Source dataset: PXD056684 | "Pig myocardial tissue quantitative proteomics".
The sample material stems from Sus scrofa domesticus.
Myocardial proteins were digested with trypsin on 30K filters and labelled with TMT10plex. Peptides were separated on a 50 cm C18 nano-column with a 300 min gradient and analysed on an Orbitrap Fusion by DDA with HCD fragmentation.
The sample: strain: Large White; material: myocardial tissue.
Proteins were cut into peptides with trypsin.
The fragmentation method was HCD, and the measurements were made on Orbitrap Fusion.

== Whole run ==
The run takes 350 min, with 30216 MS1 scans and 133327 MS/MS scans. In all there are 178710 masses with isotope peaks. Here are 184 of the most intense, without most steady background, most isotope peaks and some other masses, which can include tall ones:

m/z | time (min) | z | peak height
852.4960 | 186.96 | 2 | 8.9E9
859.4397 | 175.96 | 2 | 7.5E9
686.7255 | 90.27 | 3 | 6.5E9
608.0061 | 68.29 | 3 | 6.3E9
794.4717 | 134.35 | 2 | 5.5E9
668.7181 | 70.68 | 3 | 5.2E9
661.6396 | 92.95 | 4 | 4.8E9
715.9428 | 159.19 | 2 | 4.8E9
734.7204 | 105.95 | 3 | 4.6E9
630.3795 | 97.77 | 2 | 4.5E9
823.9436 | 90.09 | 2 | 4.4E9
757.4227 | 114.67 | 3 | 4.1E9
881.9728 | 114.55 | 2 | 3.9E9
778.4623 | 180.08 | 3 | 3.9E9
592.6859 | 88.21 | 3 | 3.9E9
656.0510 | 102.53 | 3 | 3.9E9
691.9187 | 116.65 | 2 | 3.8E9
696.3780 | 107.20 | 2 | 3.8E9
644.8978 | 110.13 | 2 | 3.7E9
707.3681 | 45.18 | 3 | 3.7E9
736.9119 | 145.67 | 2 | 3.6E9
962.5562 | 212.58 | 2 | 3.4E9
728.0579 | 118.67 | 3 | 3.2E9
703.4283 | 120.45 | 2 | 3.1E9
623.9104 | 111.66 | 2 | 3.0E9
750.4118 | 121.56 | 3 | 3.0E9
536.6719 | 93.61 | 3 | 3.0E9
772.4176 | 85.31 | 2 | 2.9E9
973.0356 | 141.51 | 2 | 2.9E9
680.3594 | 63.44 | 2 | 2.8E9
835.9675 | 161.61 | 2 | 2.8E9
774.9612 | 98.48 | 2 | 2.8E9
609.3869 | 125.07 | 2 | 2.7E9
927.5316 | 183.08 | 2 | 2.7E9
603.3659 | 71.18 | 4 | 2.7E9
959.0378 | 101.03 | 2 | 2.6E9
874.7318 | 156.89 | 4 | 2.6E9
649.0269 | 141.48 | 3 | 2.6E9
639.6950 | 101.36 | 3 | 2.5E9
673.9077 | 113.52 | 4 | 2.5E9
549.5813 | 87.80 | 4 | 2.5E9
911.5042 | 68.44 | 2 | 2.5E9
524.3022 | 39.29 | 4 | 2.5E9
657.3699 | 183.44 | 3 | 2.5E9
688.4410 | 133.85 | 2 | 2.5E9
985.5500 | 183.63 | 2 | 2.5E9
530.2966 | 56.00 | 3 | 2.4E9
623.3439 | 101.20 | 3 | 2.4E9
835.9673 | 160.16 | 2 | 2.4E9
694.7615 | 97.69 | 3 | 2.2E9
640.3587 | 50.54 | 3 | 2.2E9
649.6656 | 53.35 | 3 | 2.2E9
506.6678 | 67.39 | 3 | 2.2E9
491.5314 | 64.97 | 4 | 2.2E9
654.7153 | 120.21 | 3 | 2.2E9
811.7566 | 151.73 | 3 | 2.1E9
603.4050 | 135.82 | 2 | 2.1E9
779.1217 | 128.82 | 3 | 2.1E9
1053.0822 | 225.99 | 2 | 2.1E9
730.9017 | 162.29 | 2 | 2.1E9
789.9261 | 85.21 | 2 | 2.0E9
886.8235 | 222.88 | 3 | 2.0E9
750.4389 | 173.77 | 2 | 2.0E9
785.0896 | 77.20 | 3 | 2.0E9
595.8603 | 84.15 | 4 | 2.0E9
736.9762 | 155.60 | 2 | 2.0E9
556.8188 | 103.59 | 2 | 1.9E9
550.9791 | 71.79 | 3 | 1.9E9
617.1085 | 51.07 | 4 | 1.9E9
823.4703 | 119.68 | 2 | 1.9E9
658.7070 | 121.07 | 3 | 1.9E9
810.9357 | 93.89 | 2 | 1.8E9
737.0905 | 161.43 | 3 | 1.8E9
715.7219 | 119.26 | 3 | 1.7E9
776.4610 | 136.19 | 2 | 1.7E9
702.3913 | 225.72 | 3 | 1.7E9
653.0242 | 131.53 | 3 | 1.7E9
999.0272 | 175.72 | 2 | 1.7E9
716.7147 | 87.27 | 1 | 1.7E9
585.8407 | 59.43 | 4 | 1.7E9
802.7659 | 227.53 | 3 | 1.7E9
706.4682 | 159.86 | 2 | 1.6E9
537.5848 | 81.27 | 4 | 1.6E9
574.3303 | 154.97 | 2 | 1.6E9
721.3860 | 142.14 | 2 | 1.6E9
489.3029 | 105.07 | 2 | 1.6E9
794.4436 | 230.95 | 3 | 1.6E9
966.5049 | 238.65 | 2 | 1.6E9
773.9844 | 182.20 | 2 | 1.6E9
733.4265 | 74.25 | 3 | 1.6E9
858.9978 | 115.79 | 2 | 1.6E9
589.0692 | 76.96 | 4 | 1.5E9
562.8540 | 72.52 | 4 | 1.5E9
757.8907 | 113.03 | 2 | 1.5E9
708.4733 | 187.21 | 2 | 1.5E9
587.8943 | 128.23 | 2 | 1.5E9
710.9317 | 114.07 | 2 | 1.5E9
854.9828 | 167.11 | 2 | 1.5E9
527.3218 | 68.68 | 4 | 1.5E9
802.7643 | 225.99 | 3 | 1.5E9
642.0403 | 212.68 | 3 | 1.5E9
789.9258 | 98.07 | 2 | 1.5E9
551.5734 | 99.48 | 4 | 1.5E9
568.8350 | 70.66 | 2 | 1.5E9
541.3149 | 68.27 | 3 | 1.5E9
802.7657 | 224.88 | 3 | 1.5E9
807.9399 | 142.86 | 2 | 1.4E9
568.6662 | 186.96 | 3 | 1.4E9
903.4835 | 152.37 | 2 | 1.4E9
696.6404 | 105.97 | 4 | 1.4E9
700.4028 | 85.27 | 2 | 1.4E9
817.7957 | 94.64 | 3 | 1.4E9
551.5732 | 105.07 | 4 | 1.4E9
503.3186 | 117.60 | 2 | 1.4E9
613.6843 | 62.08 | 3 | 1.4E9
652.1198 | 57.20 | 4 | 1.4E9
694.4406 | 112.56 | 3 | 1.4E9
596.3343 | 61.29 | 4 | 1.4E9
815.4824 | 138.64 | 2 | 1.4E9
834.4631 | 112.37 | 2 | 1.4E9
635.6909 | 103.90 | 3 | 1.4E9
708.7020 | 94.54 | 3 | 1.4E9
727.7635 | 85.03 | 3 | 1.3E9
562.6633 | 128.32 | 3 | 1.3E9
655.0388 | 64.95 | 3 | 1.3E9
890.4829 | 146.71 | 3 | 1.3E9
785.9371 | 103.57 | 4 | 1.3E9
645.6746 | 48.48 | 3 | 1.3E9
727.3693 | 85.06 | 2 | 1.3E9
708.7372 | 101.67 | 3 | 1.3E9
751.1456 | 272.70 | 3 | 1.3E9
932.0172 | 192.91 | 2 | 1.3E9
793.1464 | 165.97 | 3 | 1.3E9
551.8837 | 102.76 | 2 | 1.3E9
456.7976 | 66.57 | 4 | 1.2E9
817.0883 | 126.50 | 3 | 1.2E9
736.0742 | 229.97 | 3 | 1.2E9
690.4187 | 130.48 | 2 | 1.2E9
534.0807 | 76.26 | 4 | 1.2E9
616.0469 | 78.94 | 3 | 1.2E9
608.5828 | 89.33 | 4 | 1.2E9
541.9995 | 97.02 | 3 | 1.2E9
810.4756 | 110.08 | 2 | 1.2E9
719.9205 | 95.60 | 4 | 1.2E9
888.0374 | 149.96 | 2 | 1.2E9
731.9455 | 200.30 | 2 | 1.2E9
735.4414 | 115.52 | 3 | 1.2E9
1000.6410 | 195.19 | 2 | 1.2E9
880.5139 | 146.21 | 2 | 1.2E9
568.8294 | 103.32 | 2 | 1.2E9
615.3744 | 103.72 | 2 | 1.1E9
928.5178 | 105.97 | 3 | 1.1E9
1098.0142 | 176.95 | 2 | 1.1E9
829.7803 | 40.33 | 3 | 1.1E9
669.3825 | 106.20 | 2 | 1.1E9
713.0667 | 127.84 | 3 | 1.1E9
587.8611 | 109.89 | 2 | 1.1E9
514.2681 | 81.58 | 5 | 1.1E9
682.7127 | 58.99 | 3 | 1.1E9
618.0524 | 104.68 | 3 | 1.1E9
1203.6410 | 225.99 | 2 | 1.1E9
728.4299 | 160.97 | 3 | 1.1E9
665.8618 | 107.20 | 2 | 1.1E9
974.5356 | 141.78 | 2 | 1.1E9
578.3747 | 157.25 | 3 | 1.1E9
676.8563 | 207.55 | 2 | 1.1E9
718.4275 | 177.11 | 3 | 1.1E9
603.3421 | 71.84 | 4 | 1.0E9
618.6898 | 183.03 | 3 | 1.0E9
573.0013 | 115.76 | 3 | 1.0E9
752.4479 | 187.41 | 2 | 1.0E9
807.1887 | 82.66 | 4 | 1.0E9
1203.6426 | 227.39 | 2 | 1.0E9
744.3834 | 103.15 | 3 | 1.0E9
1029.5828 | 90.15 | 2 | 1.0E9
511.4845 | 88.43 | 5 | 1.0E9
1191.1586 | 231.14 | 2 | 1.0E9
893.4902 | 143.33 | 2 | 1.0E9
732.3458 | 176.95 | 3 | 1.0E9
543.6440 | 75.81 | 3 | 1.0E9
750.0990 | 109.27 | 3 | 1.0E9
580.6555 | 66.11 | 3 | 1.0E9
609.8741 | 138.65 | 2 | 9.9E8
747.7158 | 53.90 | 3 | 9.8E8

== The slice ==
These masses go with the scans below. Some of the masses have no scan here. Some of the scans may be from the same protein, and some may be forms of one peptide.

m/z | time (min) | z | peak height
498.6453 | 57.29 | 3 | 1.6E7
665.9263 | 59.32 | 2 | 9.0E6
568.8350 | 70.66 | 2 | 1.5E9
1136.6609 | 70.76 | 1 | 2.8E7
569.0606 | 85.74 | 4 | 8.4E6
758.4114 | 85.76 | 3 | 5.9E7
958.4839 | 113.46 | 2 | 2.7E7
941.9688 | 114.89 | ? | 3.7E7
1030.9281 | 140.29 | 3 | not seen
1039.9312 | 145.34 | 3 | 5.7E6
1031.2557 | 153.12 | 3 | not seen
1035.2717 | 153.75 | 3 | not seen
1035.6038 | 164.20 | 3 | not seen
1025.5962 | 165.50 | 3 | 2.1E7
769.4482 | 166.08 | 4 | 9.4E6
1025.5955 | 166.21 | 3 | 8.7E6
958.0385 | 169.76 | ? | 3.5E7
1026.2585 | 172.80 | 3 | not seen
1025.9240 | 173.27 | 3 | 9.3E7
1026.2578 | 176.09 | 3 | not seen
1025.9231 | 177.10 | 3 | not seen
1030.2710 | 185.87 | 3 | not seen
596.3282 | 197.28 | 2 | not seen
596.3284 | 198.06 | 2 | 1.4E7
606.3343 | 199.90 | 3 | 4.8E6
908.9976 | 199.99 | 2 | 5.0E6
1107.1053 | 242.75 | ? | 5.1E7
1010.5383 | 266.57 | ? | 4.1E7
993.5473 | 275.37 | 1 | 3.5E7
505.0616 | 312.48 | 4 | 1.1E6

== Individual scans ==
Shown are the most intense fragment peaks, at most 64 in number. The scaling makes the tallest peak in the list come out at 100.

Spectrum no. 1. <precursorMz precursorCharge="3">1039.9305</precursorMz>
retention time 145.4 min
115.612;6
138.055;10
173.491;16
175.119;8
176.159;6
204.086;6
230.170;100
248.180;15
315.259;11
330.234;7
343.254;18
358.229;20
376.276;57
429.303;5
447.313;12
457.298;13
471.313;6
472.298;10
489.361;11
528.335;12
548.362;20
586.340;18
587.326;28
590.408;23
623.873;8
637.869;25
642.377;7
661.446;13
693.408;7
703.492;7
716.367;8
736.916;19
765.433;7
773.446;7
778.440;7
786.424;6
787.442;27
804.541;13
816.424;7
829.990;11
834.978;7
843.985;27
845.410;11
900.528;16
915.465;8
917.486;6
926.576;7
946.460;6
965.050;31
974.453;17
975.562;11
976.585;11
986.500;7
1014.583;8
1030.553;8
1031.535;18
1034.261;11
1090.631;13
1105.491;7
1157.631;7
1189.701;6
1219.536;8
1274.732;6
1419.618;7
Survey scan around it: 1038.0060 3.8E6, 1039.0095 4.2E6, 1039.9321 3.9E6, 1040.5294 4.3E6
Sequences that fit:
1. (tmt)-QVANM(cam)TK(tmt)PTTVIEVNGDTITIK(tmt), 70%
Source protein: a variant or close relative of Fatty acid-binding protein, heart (FABP3, O02772), if the peptide is right
Ion assignments: cleaved tag at 230.170, y1 at 376.276, b13 2+ at 965.050, b11 2+ at 843.985, y3 at 590.408, b1 at 358.229, b12 2+ at 900.528, y8 at 1090.631, b2 at 457.298, y5 at 804.541, b3 at 528.335, prec-NH3 3+ at 1034.261, y2 at 489.361, y7 at 976.585, b14 2+ at 1014.583, a1 at 330.234, b11-H2O 2+ at 834.978, b4 at 642.377, y4 at 703.492, b8 2+ at 693.408, b17 2+ at 1157.631, y9 at 1189.701, a2 at 429.303

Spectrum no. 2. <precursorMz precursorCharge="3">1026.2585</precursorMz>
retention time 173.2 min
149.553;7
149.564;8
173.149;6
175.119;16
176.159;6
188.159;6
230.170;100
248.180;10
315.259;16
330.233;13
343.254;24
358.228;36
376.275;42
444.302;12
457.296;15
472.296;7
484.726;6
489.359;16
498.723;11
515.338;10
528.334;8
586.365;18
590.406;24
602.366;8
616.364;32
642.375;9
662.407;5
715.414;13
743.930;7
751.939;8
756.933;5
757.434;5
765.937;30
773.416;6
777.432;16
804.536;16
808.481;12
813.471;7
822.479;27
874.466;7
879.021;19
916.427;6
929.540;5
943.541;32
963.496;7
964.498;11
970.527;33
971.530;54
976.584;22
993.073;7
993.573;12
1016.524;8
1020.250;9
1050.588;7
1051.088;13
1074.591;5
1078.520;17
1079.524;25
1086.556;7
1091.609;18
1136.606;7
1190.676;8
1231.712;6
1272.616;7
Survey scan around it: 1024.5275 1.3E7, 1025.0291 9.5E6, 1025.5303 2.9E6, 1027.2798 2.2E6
Sequences that fit:
1. (tmt)-QVANMTK(tmt)P(ox)TTVIEVNGDTITIK(tmt), 70%
2. (tmt)-QVANM(ox)TK(tmt)PTTVIEVNGDTITIK(tmt), 30%
Localization is not certain.
Source protein: a variant or close relative of Fatty acid-binding protein, heart (FABP3, O02772)
Ion assignments, assuming the first: cleaved tag at 230.170, y1 at 376.275, b1 at 358.228, b7 2+ at 616.364, y3 at 590.406, y7 at 976.584, y5 at 804.536, y2 at 489.359, b2 at 457.296, b15 2+ at 1051.088, a1 at 330.233, b4 at 642.375, prec-H2O 3+ at 1020.250, b3 at 528.334, b6 at 874.466, b7 at 1231.712, b5 at 773.416, y12-NH3 2+ at 757.434

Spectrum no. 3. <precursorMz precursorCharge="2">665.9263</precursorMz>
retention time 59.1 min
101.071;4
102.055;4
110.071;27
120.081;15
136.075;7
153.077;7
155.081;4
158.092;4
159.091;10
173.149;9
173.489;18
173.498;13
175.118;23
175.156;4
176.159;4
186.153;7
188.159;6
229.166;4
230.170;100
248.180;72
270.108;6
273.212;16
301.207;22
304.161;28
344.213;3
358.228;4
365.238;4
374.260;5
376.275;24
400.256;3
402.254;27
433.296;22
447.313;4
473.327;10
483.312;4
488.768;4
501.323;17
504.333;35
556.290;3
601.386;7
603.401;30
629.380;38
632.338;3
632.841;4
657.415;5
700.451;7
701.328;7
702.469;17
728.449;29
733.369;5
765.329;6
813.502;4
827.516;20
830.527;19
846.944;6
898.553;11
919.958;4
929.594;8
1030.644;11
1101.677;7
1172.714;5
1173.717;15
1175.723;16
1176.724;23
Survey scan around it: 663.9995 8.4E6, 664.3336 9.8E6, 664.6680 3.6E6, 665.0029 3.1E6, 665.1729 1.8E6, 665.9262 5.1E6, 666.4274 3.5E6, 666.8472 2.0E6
Sequences that fit:
1. (tmt)-ATVQVVAGK(tmt), 99%
Source protein: Thiol proteinase inhibitor (KNG1, A0A8D1R1V5)
Ion assignments: cleaved tag at 230.170, b4 at 629.380, y3 at 504.333, y4 at 603.401, b5 at 728.449, b2 at 402.254, y1 at 376.275, y2 at 433.296, b1 at 301.207, b6 at 827.516, y6 at 830.527, b3 at 501.323, y5 at 702.469, a1 at 273.212, y8 at 1030.644, b7 at 898.553, a3 at 473.327, y7 at 929.594, a5 at 700.451, a4 at 601.386, prec-NH3 2+ at 657.415, a2 at 374.260, y6-NH3 at 813.502, b3-H2O at 483.312, imm Q at 101.071

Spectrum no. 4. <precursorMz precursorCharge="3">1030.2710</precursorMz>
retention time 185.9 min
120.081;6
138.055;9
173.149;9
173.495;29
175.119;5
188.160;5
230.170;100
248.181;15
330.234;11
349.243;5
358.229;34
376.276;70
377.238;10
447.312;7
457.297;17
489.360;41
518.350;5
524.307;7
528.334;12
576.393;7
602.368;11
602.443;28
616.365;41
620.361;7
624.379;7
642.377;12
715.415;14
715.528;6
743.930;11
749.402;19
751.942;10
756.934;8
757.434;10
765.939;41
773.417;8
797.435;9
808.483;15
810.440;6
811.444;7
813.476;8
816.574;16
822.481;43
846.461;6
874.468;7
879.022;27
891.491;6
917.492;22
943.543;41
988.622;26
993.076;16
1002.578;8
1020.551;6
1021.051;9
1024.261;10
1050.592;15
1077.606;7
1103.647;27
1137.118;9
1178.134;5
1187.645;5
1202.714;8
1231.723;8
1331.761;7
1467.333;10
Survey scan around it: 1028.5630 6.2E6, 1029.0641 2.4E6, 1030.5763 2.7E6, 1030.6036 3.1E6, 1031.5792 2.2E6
Sequences that fit: no confident match

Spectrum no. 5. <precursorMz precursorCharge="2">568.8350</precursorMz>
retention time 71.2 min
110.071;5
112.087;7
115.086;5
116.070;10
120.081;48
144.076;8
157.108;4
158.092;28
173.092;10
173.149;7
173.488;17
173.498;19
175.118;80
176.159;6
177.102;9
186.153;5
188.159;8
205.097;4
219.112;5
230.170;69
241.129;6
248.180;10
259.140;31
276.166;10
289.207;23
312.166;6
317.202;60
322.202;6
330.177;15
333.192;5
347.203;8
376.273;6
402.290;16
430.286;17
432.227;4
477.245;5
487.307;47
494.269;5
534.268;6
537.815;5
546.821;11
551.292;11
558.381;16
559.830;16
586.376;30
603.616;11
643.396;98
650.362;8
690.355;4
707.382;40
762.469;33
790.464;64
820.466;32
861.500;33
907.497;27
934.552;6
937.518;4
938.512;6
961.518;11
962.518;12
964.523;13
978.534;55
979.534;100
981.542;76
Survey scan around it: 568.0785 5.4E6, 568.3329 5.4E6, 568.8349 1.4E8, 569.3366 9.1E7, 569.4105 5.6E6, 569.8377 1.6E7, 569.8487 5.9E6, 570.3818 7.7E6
Sequences that fit:
1. (tmt)-SIGVGFATR, 99%
Source protein: Fatty acid-binding protein, heart (FABP3, O02772)
Ion assignments: b5 at 643.396, y1 at 175.118, cleaved tag at 230.170, b6 at 790.464, b1 at 317.202, imm F at 120.081, b3 at 487.307, y7 at 707.382, b7 at 861.500, a6 at 762.469, y8 at 820.466, y2-NH3 at 259.140, b4 at 586.376, y1-NH3 at 158.092, a1 at 289.207, b2 at 430.286, prec-H2O 2+ at 559.830, a2 at 402.290, a4 at 558.381, y3-NH3 at 330.177, y5 at 551.292, internal AT at 173.092, y2 at 276.166, internal GF-CO at 177.102, y6 at 650.362, y3 at 347.203, imm R-NH3 at 112.087, y5-NH3 at 534.268, y4 at 494.269, y4-NH3 at 477.245, internal FA at 219.112, y7-NH3 at 690.355, y1-H2O at 157.108, internal GF at 205.097

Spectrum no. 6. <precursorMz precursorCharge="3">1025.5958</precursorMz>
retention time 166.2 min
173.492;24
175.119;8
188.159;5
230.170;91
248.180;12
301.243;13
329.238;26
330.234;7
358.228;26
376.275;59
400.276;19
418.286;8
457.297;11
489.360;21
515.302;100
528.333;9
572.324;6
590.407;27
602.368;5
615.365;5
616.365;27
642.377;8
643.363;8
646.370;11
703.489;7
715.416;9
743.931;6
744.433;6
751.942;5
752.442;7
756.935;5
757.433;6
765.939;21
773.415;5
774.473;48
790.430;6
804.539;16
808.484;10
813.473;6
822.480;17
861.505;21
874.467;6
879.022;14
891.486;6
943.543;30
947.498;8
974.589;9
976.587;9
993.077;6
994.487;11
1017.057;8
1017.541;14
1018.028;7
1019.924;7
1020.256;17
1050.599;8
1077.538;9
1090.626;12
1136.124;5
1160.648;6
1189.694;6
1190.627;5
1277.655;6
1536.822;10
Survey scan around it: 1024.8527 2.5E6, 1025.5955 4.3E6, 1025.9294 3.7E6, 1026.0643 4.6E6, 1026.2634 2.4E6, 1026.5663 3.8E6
Sequences that fit:
1. (tmt)-QVANMTK(tmt)PTTIIEVNGDTITIK(tmt), 99%
Source protein: a variant or close relative of Fatty acid-binding protein, heart (FABP3, O02772)
Ion assignments: cleaved tag at 230.170, y1 at 376.275, b13 2+ at 943.543, y3 at 590.407, b7 2+ at 616.365, b1 at 358.228, y2 at 489.360, b10 2+ at 765.939, b11 2+ at 822.480, prec-NH3 3+ isotope at 1020.256, y5 at 804.539, b12 2+ at 879.022, y8 at 1090.626, b2 at 457.297, y7 at 976.587, b9 2+ at 715.416, b3 at 528.333, b4 at 642.377, prec-NH3 3+ at 1019.924, a1 at 330.234, y4 at 703.489, b6 at 874.467, b10-NH3 2+ at 757.433, b14 2+ at 993.077, b11-H2O 2+ at 813.473, y9 at 1189.694, b5 at 773.415, b10-H2O 2+ at 756.935, b17 2+ at 1136.124

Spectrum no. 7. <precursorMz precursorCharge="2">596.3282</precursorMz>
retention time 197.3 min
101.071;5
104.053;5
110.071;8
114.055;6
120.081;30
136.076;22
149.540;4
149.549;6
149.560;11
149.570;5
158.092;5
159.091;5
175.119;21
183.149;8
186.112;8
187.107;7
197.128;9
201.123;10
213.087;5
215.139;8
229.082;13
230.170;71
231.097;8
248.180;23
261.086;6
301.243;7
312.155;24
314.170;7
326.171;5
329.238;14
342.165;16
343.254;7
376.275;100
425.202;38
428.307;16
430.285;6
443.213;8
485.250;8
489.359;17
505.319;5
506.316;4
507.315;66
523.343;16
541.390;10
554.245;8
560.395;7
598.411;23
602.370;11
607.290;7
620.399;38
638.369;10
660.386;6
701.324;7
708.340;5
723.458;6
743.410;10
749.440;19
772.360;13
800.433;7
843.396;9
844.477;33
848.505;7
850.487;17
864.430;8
Sequences that fit:
1. (ac)-ADLTELMK(tmt), 99%
Source protein: Microsomal glutathione S-transferase 1 (MGST1, P79382)
Ion assignments: y1 at 376.275, cleaved tag at 230.170, y2 at 507.315, b4-H2O at 425.202, y3 at 620.399, y4 at 749.440, y5 at 850.487, b3 at 342.165, b2 at 229.082, b5-H2O at 554.245, b4 at 443.213, a3 at 314.170, b1 at 114.055, imm M at 104.053

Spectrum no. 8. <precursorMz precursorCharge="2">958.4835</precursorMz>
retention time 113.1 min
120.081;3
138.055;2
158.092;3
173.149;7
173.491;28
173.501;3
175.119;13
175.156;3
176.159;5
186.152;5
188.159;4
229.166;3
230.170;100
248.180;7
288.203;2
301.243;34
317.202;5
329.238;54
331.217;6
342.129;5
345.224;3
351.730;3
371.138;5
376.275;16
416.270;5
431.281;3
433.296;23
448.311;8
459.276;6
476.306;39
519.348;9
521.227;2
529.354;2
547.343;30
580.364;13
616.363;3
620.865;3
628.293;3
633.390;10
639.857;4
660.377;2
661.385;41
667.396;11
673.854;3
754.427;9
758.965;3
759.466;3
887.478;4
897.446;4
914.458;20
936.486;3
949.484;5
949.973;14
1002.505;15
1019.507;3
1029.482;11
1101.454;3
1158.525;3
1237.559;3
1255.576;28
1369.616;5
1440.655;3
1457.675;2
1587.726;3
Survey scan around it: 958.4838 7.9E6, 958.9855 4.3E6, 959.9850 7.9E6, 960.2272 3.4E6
Sequences that fit:
1. (tmt)-VFANPEDC(cam)SSFGK(tmt), 99%
Source protein: Microsomal glutathione S-transferase 1 (MGST1, P79382)
Ion assignments: cleaved tag at 230.170, b1 at 329.238, b4 at 661.385, b2 at 476.306, a1 at 301.243, b3 at 547.343, y9 at 1255.576, y2 at 433.296, y6 at 914.458, y1 at 376.275, b7 at 1002.505, prec-NH3 2+ at 949.973, y3 at 580.364, y4 at 667.396, y7 at 1029.482, a4 at 633.390, y5 at 754.427, a3 at 519.348, a2 at 448.311, internal PED at 342.129, prec-H2O 2+ at 949.484, y2-NH3 at 416.270, y10 at 1369.616, b6 at 887.478, imm F at 120.081, y9 2+ at 628.293, y11 at 1440.655, y8 at 1158.525, y9-H2O at 1237.559, y12 at 1587.726

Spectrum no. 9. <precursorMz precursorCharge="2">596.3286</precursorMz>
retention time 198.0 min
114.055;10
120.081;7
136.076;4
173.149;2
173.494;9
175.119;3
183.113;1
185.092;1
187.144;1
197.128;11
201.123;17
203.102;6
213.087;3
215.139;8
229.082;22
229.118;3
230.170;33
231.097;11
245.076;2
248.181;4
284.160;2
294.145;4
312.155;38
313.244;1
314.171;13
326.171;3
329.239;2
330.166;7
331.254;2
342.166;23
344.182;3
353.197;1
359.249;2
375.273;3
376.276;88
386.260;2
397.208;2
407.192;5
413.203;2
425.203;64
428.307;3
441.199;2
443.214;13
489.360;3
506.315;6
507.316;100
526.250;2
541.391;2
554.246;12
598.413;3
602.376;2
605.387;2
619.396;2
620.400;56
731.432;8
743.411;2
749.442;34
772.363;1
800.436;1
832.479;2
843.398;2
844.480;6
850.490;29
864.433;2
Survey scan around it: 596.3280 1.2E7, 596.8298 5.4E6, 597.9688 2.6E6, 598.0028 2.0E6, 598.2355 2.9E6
Same precursor as scan 7. Shared peaks include scan 7's b2, b3, b4, y1, y2, y3, y4 and y5.
Sequences that fit:
1. (ac)-ADLTELMK(tmt), 99%
Source protein: Microsomal glutathione S-transferase 1 (MGST1, P79382)
Ion assignments: y2 at 507.316, y1 at 376.276, b4-H2O at 425.203, y3 at 620.400, internal DLT-H2O at 312.155, y4 at 749.442, cleaved tag at 230.170, y5 at 850.490, b3 at 342.166, b2 at 229.082, internal DL-CO at 201.123, b4 at 443.214, a3 at 314.171, b5-H2O at 554.246, internal LT-H2O at 197.128, internal TE at 231.097, b1 at 114.055, internal LT at 215.139, y4-H2O at 731.432, internal DLT at 330.166, internal TE-CO at 203.102, internal LTE at 344.182, internal TE-H2O at 213.087, internal DL at 229.118, internal LTE-H2O at 326.171, y1-NH3 at 359.249, y5-H2O at 832.479, internal LT-CO at 187.144

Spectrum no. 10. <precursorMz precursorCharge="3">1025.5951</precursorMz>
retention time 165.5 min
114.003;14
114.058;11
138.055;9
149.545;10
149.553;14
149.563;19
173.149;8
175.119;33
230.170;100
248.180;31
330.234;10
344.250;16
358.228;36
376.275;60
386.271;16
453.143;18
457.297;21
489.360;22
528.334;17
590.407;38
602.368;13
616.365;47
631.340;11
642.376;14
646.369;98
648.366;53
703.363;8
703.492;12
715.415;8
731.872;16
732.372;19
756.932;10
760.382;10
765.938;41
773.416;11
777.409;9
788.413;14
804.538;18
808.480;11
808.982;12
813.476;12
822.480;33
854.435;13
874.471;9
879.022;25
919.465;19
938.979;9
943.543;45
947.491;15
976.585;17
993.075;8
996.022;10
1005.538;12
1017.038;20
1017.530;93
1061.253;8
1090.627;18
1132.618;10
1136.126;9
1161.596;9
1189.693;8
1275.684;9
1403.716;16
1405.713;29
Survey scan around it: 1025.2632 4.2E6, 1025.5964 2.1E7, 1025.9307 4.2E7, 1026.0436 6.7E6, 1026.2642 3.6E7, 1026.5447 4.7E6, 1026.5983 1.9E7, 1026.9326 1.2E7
Same precursor as scan 6. The peaks in common include scan 6's y1, y2, y3, y4, y5, y7, y8 and y9.
Sequences that fit:
1. (tmt)-QVANMTK(tmt)PTTIIEVNGDTITIK(tmt), 99%
Source protein: a variant or close relative of Fatty acid-binding protein, heart (FABP3, O02772)
Ion assignments: cleaved tag at 230.170, y1 at 376.275, b7 2+ at 616.365, b13 2+ at 943.543, b10 2+ at 765.938, y3 at 590.407, b1 at 358.228, b11 2+ at 822.480, b12 2+ at 879.022, y2 at 489.360, b2 at 457.297, y5 at 804.538, y8 at 1090.627, y7 at 976.585, b3 at 528.334, b4 at 642.376, b11-H2O 2+ at 813.476, y4 at 703.492, b5 at 773.416, a1 at 330.234, b10-H2O 2+ at 756.932, b17 2+ at 1136.126, b6 at 874.471, b9 2+ at 715.415, y9 at 1189.693, b14 2+ at 993.075

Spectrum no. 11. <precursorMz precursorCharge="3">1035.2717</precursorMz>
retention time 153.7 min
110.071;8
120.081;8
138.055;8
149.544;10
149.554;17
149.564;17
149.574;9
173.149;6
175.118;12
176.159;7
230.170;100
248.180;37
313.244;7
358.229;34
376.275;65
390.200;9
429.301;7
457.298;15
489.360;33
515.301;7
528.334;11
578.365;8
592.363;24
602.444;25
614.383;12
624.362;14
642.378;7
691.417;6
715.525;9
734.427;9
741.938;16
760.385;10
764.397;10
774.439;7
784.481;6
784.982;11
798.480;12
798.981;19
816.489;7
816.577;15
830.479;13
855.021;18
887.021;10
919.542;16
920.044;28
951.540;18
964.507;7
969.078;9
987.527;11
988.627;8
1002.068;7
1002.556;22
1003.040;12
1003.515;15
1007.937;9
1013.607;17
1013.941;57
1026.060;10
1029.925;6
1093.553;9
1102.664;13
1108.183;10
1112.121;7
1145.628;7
Sequences that fit:
1. (tmt)-QVANM(ox)TK(tmt)PTTIIEVNGDTIIIK(tmt) via the M+1 peak, 98%
Source protein: Fatty acid-binding protein, heart (FABP3, O02772)
Ion assignments: cleaved tag at 230.170, y1 at 376.275, prec-CH4SO 3+ isotope at 1013.941, b1 at 358.229, y2 at 489.360, y15-NH3 2+ at 920.044, y3 at 602.444, y9-H2O 2+ at 592.363, b13 2+ at 951.540, prec-CH4SO 3+ at 1013.607, y15-H2O 2+ at 919.542, b2 at 457.298, y5 at 816.577, b7 2+ at 624.362, b11 2+ at 830.479, y8 at 1102.664, a4 at 614.383, b3 at 528.334, b12 2+ at 887.021, y4 at 715.525, y7 at 988.627, b4 at 642.378, a2 at 429.301

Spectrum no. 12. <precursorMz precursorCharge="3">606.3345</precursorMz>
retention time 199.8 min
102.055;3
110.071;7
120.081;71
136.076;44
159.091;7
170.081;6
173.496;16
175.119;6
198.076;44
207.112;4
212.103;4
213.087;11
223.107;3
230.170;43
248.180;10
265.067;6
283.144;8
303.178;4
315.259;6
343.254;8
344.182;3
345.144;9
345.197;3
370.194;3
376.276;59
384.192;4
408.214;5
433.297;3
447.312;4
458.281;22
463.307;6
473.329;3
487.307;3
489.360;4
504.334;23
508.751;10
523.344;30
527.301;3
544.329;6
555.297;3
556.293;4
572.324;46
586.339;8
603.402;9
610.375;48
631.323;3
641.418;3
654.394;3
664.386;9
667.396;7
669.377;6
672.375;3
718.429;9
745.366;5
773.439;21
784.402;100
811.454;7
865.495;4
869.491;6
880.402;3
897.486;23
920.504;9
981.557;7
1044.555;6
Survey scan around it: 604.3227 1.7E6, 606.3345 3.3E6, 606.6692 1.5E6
Sequences that fit:
1. (tmt)-IDNPDIFYSFK(tmt), 99%
Source protein: Thiol proteinase inhibitor (KNG1, A0A8D1R1V5)
Ion assignments: b5 at 784.402, imm F at 120.081, y1 at 376.276, y3 at 610.375, b3 at 572.324, imm Y at 136.076, cleaved tag at 230.170, y2 at 523.344, b6 at 897.486, b2 at 458.281, y4 at 773.439, internal PD at 213.087, y5 at 920.504, b1 at 343.254, a6 at 869.491, b7 at 1044.555, b4 at 669.377, a3 at 544.329, a1 at 315.259, internal NP at 212.103, b3-NH3 at 555.297

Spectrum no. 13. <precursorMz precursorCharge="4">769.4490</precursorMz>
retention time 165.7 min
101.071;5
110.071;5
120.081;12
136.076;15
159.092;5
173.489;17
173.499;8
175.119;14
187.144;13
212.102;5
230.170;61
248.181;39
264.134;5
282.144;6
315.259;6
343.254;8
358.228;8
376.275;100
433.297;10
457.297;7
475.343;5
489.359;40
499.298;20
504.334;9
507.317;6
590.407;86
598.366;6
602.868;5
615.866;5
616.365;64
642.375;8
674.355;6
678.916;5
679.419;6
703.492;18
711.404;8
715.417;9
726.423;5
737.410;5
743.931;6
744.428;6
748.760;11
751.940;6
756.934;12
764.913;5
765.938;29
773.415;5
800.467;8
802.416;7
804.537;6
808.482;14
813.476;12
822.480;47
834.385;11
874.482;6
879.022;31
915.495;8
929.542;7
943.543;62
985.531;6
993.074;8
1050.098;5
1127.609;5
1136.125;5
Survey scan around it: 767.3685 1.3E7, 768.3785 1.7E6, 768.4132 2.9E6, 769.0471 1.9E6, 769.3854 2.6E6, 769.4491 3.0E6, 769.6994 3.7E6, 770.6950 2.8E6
The same neutral mass as scan 6, in a different charge state. Shared peaks include that scan's b13 2+, b14 2+, b17 2+, y1, y2, y3, y4 and y5.
Sequences that fit:
1. (tmt)-QVANMTK(tmt)PTTIIEVNGDTITIK(tmt), 99%
Source protein: a variant or close relative of Fatty acid-binding protein, heart (FABP3, O02772)
Ion assignments: y1 at 376.275, y3 at 590.407, b7 2+ at 616.365, b13 2+ at 943.543, cleaved tag at 230.170, b11 2+ at 822.480, y2 at 489.359, b12 2+ at 879.022, b10 2+ at 765.938, y4 at 703.492, b11-H2O 2+ at 813.476, b10-H2O 2+ at 756.934, b9 2+ at 715.417, b14 2+ at 993.074, b4 at 642.375, b1 at 358.228, b2 at 457.297, y5 at 804.537, b15 2+ at 1050.098, b17-NH3 2+ at 1127.609, b5 at 773.415, b17 2+ at 1136.125, imm Q at 101.071

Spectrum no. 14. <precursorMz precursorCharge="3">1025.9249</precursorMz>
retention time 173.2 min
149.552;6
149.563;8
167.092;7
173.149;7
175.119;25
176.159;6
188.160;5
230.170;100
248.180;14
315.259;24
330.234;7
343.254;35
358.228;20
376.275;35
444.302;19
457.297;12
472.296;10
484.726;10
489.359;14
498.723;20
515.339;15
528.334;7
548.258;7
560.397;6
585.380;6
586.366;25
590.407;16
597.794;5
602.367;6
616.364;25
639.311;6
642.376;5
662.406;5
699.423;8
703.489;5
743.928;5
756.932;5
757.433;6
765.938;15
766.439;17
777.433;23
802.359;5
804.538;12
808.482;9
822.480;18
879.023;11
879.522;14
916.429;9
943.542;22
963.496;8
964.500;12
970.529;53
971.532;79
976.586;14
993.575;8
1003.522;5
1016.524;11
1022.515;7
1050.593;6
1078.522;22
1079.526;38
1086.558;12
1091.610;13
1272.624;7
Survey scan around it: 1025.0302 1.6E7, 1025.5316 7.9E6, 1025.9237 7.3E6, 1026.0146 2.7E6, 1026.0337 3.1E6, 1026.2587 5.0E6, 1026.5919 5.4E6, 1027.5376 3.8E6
Against scan 13, this peptide measures about 0.99 Da heavier. Shared peaks include that scan's b11 2+, b12 2+, b13 2+, y1, y2, y3, y4 and y5. Moved by the same mass, divided by the ion's charge: scan 13's b15 2+ to 1050.593.
Sequences that fit:
1. (tmt)-QVANMTK(tmt)PTTIIEVN(deam)GDTITIK(tmt), 99%
Source protein: a variant or close relative of Fatty acid-binding protein, heart (FABP3, O02772)
Ion assignments: cleaved tag at 230.170, y1 at 376.275, b7 2+ at 616.364, b13 2+ at 943.542, b1 at 358.228, b11 2+ at 822.480, b10 2+ isotope at 766.439, y3 at 590.407, b10 2+ at 765.938, y2 at 489.359, y7 at 976.586, b12 2+ isotope at 879.522, y8 at 1091.610, b2 at 457.297, y5 at 804.538, b12 2+ at 879.023, a1 at 330.234, b3 at 528.334, b10-H2O 2+ isotope at 757.433, b15 2+ at 1050.593, b10-H2O 2+ at 756.932, y4 at 703.489, b4 at 642.376

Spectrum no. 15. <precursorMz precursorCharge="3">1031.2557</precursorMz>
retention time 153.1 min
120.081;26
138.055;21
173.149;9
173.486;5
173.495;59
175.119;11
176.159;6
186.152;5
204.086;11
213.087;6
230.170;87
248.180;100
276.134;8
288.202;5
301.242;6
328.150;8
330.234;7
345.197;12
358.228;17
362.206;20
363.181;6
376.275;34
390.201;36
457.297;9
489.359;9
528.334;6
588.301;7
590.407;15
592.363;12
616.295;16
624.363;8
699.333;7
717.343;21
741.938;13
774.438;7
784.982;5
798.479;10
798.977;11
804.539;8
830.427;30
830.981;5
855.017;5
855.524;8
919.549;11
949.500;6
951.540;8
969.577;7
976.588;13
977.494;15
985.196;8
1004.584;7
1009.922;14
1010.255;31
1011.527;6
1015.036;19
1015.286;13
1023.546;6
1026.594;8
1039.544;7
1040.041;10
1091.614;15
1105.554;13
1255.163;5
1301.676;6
Against scan 14, the neutral mass is about 15.99 Da heavier. The peaks in common include scan 14's b2, b3, y1, y2, y3, y5, y7 and y8. Shifted by that mass, divided by the ion's charge: that scan's b7 2+ to 624.363, b13 2+ to 951.540.
Sequences that fit:
1. (tmt)-QVANM(ox)TK(tmt)PTTIIEVN(deam)GDTITIK(tmt), 98%
Source protein: a variant or close relative of Fatty acid-binding protein, heart (FABP3, O02772)
Ion assignments: cleaved tag at 230.170, y1 at 376.275, prec-CH4SO 3+ isotope at 1010.255, b1 at 358.228, y3 at 590.407, y8 at 1091.614, prec-CH4SO 3+ at 1009.922, y7 at 976.588, b2 at 457.297, y2 at 489.359, b13 2+ at 951.540, b7 2+ at 624.363, y5 at 804.539, a1 at 330.234, b3 at 528.334

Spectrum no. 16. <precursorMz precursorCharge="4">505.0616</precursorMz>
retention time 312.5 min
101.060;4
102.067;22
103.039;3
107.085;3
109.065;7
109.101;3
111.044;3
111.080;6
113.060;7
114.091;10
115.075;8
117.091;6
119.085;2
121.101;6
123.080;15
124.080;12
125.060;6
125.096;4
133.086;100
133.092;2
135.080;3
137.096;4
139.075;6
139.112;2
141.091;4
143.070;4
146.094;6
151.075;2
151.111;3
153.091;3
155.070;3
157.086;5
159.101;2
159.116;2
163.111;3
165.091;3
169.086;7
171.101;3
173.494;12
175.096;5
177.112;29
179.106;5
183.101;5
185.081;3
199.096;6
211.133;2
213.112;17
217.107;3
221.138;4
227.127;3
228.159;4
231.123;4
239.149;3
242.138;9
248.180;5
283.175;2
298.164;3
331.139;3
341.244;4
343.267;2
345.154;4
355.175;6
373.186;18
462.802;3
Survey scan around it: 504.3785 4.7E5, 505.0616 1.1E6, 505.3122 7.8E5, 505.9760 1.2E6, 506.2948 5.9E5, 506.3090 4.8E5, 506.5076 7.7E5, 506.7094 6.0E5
Sequences that fit: no reliable match

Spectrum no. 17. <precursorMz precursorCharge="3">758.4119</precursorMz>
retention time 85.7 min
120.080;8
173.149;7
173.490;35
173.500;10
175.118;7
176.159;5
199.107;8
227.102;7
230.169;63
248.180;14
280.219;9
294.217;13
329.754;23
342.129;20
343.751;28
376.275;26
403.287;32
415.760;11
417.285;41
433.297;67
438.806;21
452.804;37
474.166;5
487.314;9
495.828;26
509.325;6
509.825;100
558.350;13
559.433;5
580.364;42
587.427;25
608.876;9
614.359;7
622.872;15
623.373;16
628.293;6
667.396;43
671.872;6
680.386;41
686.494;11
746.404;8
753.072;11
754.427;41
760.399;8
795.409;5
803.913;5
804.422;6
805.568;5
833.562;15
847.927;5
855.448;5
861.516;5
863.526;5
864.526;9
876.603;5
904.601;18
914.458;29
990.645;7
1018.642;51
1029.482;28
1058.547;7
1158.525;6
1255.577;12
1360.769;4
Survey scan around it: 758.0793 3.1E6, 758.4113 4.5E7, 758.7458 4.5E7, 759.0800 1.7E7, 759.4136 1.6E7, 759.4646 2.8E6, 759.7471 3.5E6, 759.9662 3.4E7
Relative to scan 8, the neutral mass is about 357.26 Da heavier. Recurring here: that scan's y3, y4, y5, y6, y7, y8, y9 and y9 2+. Shifted by that mass: that scan's b1 to 686.494 (b2 here), b2 to 833.562 (b3 here), b3 to 904.601 (b4 here), b4 to 1018.642 (b5 here).
Sequences that fit:
1. (tmt)-K(tmt)VFANPEDC(cam)SSFGK(tmt), 99%
Source protein: Microsomal glutathione S-transferase 1 (MGST1, P79382)
Ion assignments: b5 2+ at 509.825, y2 at 433.297, cleaved tag at 230.169, b5 at 1018.642, y4 at 667.396, y3 at 580.364, y5 at 754.427, b8 2+ at 680.386, b3 2+ at 417.285, b4 2+ at 452.804, y6 at 914.458, y7 at 1029.482, b2 2+ at 343.751, y1 at 376.275, b1 at 587.427, internal PED at 342.129, b4 at 904.601, b7 2+ isotope at 623.373, b7 2+ at 622.872, b3 at 833.562, b6 2+ at 558.350, b1 2+ at 294.217, y9 at 1255.577, b2 at 686.494, internal PE-CO at 199.107, b9 2+ at 760.399, imm F at 120.080, internal PE at 227.102, b7-NH3 2+ at 614.359, a5 at 990.645, y9 2+ at 628.293, b10 2+ isotope at 804.422, b8-NH3 2+ at 671.872, y8 at 1158.525, a1 at 559.433, a4 at 876.603, b10-NH3 2+ at 795.409, a3 at 805.568, b10 2+ at 803.913

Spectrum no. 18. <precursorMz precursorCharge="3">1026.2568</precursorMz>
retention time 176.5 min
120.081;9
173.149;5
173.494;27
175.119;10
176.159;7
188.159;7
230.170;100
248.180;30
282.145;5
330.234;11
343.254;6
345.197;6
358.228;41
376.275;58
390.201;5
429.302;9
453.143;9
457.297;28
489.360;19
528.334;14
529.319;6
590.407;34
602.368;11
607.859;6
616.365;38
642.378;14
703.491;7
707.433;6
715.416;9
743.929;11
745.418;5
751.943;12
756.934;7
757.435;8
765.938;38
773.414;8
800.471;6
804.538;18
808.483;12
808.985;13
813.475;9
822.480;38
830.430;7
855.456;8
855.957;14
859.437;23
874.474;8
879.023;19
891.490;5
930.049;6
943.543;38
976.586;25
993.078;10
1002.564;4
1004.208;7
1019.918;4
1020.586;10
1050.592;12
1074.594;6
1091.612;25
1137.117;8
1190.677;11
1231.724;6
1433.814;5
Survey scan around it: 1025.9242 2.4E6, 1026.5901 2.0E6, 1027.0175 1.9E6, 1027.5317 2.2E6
Sequences that fit:
1. (tmt)-QVANMTK(tmt)P(ox)TTVIEVNGDTITIK(tmt), 65%
2. (tmt)-QVANM(ox)TK(tmt)PTTVIEVNGDTITIK(tmt), 30%
Localization is not certain.
Source protein: a variant or close relative of Fatty acid-binding protein, heart (FABP3, O02772)
Ion assignments, assuming the first: cleaved tag at 230.170, y1 at 376.275, b1 at 358.228, b7 2+ at 616.365, y3 at 590.407, b2 at 457.297, y7 at 976.586, y2 at 489.360, y5 at 804.538, b4 at 642.378, b3 at 528.334, a1 at 330.234, prec-NH3 3+ at 1020.586, a2 at 429.302, b5 at 773.414, b17 2+ at 1137.117, y12-NH3 2+ at 757.435, y4 at 703.491, b7 at 1231.724, a5 at 745.418

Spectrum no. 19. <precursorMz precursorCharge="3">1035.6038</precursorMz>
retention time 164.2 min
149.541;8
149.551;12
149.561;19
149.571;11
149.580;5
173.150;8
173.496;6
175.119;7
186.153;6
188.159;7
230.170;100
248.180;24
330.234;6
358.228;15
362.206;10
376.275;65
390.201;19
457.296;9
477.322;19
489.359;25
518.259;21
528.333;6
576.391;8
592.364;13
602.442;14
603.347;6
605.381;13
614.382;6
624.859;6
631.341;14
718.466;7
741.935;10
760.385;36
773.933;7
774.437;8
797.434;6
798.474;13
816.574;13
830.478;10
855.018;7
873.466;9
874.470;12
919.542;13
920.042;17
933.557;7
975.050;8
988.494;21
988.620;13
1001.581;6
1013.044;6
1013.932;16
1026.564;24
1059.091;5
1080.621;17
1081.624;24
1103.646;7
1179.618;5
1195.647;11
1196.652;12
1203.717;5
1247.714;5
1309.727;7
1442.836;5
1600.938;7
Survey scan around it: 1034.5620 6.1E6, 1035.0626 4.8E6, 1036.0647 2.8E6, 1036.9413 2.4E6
Sequences that fit:
1. (tmt)-QVANM(ox)TK(tmt)PTTIIEVN(deam)GDTIIIK(tmt) via the M+1 peak, 90%
Source protein: Fatty acid-binding protein, heart (FABP3, O02772)
Ion assignments: cleaved tag at 230.170, y1 at 376.275, y2 at 489.359, y15-H2O 2+ at 920.042, prec-CH4SO 3+ at 1013.932, b1 at 358.228, y3 at 602.442, y7 at 988.620, y5 at 816.574, b11 2+ at 830.478, b2 at 457.296, b10 2+ isotope at 774.437, y8 at 1103.646, b10 2+ at 773.933, a1 at 330.234, b3 at 528.333, b7 at 1247.714

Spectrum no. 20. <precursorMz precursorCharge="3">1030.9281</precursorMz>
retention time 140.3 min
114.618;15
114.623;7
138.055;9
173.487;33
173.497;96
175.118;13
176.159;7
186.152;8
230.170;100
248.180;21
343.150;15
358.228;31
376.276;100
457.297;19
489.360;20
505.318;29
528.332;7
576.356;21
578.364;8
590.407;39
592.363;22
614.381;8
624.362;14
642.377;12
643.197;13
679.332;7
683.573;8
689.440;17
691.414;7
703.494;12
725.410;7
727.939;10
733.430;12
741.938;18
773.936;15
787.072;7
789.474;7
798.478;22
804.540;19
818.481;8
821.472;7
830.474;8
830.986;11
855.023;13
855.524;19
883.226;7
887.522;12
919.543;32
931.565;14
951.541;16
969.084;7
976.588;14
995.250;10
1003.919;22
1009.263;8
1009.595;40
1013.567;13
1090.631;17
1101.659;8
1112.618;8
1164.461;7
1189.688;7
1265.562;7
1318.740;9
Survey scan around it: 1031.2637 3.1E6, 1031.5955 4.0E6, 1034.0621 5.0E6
Relative to scan 15, the neutral mass is about 0.98 Da lighter. Shared peaks include scan 15's b3, b7 2+, b13 2+, y1, y2, y3, y5 and y7. Shifted by that mass: that scan's y8 to 1090.631.
Sequences that fit:
1. (tmt)-QVANM(ox)TK(tmt)PTTIIEVNGDTITIK(tmt), 99%
Source protein: a variant or close relative of Fatty acid-binding protein, heart (FABP3, O02772)
Ion assignments: cleaved tag at 230.170, y1 at 376.276, prec-CH4SO 3+ at 1009.595, y3 at 590.407, b1 at 358.228, y2 at 489.360, y5 at 804.540, b2 at 457.297, y8 at 1090.631, b13 2+ at 951.541, b10 2+ at 773.936, y7 at 976.588, b7 2+ at 624.362, y4 at 703.494, b4 at 642.377, y10 at 1318.740, b11 2+ at 830.474, a4 at 614.381, y9 at 1189.688, b11-H2O 2+ at 821.472, b3 at 528.332, b5-CH4SO at 725.410

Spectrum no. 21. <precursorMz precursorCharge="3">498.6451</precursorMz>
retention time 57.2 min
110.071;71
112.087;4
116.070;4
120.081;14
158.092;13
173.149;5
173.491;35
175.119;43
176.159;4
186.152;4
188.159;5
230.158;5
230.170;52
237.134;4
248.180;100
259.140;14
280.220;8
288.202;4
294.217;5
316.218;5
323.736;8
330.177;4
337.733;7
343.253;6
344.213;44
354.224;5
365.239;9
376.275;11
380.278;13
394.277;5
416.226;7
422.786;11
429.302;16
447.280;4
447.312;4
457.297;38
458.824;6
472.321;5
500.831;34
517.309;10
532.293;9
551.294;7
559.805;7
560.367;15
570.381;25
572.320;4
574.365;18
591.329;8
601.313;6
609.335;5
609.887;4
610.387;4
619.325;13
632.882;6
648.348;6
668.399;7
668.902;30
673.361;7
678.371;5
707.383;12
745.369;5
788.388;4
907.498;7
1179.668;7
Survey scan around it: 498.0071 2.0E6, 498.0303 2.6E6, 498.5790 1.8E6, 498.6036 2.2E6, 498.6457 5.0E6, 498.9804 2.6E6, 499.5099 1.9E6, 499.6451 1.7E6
Compared with scan 5, this peptide measures about 357.26 Da heavier. The peaks in common include scan 5's y1, y5 and y7.
Sequences that fit:
1. (tmt)-K(tmt)SIGVGFATR, 99%
Source protein: Fatty acid-binding protein, heart (FABP3, O02772)
Ion assignments: cleaved tag at 230.170, y1 at 175.119, b6 2+ at 500.831, b7 2+ at 574.365, imm F at 120.081, y2-NH3 at 259.140, y1-NH3 at 158.092, y7 at 707.383, b4 2+ at 422.786, b2 2+ at 337.733, y9 at 907.498, y5 at 551.294, b1 2+ at 294.217, b5 2+ at 472.321, b3 2+ at 394.277, y3-NH3 at 330.177, b8 2+ isotope at 610.387, b8 2+ at 609.887, imm R-NH3 at 112.087

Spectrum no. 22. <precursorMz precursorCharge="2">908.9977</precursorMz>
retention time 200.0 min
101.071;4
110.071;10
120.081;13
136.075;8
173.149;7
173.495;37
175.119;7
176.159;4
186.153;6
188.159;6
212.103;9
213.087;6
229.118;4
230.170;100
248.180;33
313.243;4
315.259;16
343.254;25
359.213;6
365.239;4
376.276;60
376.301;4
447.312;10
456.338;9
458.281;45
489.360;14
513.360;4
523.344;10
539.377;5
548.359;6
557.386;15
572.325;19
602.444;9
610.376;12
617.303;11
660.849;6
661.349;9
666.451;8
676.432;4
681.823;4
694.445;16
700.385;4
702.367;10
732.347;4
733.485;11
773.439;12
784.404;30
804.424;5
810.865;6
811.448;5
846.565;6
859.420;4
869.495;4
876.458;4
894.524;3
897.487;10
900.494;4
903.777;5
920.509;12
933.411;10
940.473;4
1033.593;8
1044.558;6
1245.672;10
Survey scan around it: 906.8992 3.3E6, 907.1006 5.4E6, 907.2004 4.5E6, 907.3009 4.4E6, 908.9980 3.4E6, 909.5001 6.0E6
Same neutral mass as scan 12, in a different charge state and at about the same time. The peaks in common include scan 12's b5, b6, b7, y1, y2, y3, y4 and y5.
Sequences that fit:
1. (tmt)-IDNPDIFYSFK(tmt), 99%
Source protein: Thiol proteinase inhibitor (KNG1, A0A8D1R1V5)
Ion assignments: cleaved tag at 230.170, y1 at 376.276, b2 at 458.281, b5 at 784.404, b1 at 343.254, b3 at 572.325, a1 at 315.259, imm F at 120.081, y5 at 920.509, y4 at 773.439, y3 at 610.376, b6 at 897.487, y2 at 523.344, y8 at 1245.672, imm Y at 136.075, y6 at 1033.593, b7 at 1044.558, a6 at 869.495

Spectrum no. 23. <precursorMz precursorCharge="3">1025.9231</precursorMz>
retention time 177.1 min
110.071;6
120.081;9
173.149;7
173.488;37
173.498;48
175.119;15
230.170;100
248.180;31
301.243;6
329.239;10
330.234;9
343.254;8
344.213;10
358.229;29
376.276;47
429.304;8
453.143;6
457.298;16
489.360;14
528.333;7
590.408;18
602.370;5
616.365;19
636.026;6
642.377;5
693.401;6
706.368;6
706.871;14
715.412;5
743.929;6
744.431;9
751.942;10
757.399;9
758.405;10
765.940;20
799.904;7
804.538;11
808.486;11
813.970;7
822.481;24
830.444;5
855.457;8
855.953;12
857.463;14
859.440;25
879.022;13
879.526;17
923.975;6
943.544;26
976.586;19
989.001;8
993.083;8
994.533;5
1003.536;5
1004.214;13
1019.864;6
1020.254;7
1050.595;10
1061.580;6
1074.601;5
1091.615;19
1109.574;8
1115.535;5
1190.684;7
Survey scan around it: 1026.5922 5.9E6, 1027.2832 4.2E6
Same precursor as scan 14, but 4 min later. Recurring here: that scan's b13 2+, b15 2+, y1, y2, y3, y5, y7 and y8.
Sequences that fit:
1. (tmt)-QVANMTK(tmt)PTTIIEVN(deam)GDTITIK(tmt), 99%
Source protein: a variant or close relative of Fatty acid-binding protein, heart (FABP3, O02772)
Ion assignments: cleaved tag at 230.170, y1 at 376.276, b1 at 358.229, b13 2+ at 943.544, b11 2+ at 822.481, b10 2+ at 765.940, y7 at 976.586, b7 2+ at 616.365, y8 at 1091.615, y3 at 590.408, b12 2+ isotope at 879.526, b2 at 457.298, y2 at 489.360, b12 2+ at 879.022, y5 at 804.538, b15 2+ at 1050.595, a1 at 330.234, b14 2+ at 993.083, a2 at 429.304, b11-NH3 2+ at 813.970, b3 at 528.333, prec-NH3 3+ at 1020.254, y9 at 1190.684, b9 2+ at 715.412, b4 at 642.377

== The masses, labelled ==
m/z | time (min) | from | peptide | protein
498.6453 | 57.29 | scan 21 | (tmt)-K(tmt)SIGVGFATR | FABP3
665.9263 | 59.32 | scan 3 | (tmt)-ATVQVVAGK(tmt) | KNG1
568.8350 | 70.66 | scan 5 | (tmt)-SIGVGFATR | FABP3
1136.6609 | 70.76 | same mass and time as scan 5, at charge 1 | (tmt)-SIGVGFATR | FABP3
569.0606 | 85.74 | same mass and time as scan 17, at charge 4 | (tmt)-K(tmt)VFANPEDC(cam)SSFGK(tmt) | MGST1
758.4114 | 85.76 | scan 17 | (tmt)-K(tmt)VFANPEDC(cam)SSFGK(tmt) | MGST1
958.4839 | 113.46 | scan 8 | (tmt)-VFANPEDC(cam)SSFGK(tmt) | MGST1
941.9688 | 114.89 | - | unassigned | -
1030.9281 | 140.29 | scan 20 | (tmt)-QVANM(ox)TK(tmt)PTTIIEVNGDTITIK(tmt) | a variant or close relative of FABP3
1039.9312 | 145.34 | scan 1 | (tmt)-QVANM(cam)TK(tmt)PTTVIEVNGDTITIK(tmt) (uncertain) | a variant or close relative of FABP3, if the peptide is right
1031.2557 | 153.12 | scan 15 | (tmt)-QVANM(ox)TK(tmt)PTTIIEVN(deam)GDTITIK(tmt) | a variant or close relative of FABP3
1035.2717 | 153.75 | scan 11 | (tmt)-QVANM(ox)TK(tmt)PTTIIEVNGDTIIIK(tmt) via the M+1 peak | FABP3
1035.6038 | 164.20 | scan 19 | (tmt)-QVANM(ox)TK(tmt)PTTIIEVN(deam)GDTIIIK(tmt) via the M+1 peak | FABP3
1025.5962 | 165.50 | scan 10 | (tmt)-QVANMTK(tmt)PTTIIEVNGDTITIK(tmt) | a variant or close relative of FABP3
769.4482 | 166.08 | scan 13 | (tmt)-QVANMTK(tmt)PTTIIEVNGDTITIK(tmt) | a variant or close relative of FABP3
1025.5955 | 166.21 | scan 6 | (tmt)-QVANMTK(tmt)PTTIIEVNGDTITIK(tmt) | a variant or close relative of FABP3
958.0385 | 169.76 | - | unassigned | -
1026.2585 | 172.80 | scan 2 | (tmt)-QVANMTK(tmt)P(ox)TTVIEVNGDTITIK(tmt) (site uncertain) | a variant or close relative of FABP3
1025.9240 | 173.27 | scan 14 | (tmt)-QVANMTK(tmt)PTTIIEVN(deam)GDTITIK(tmt) | a variant or close relative of FABP3
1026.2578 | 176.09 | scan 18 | (tmt)-QVANMTK(tmt)P(ox)TTVIEVNGDTITIK(tmt) (site uncertain) | a variant or close relative of FABP3
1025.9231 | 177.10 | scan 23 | (tmt)-QVANMTK(tmt)PTTIIEVN(deam)GDTITIK(tmt) | a variant or close relative of FABP3
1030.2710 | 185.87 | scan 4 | unassigned | -
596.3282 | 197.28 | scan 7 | (ac)-ADLTELMK(tmt) | MGST1
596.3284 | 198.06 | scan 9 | (ac)-ADLTELMK(tmt) | MGST1
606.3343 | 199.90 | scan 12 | (tmt)-IDNPDIFYSFK(tmt) | KNG1
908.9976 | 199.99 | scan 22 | (tmt)-IDNPDIFYSFK(tmt) | KNG1
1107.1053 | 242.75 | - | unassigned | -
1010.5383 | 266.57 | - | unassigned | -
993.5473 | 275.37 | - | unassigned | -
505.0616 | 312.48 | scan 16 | unassigned | -

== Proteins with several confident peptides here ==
- Scans 2, 5, 6, 10, 11, 13, 14, 15, 18, 19, 20, 21 and 23: 5 peptides of Fatty acid-binding protein, heart (FABP3, O02772) or of its close relatives. Scan 1 may belong here too.
- Scans 3, 12 and 22: 2 peptides of Thiol proteinase inhibitor (KNG1, A0A8D1R1V5). These scans cover residues 65-75 and 307-315 of its 632 residues.
- Scans 7, 8, 9 and 17: 3 peptides of Microsomal glutathione S-transferase 1 (MGST1, P79382). These scans cover residues 2-9 and 42-55 of its 155 residues.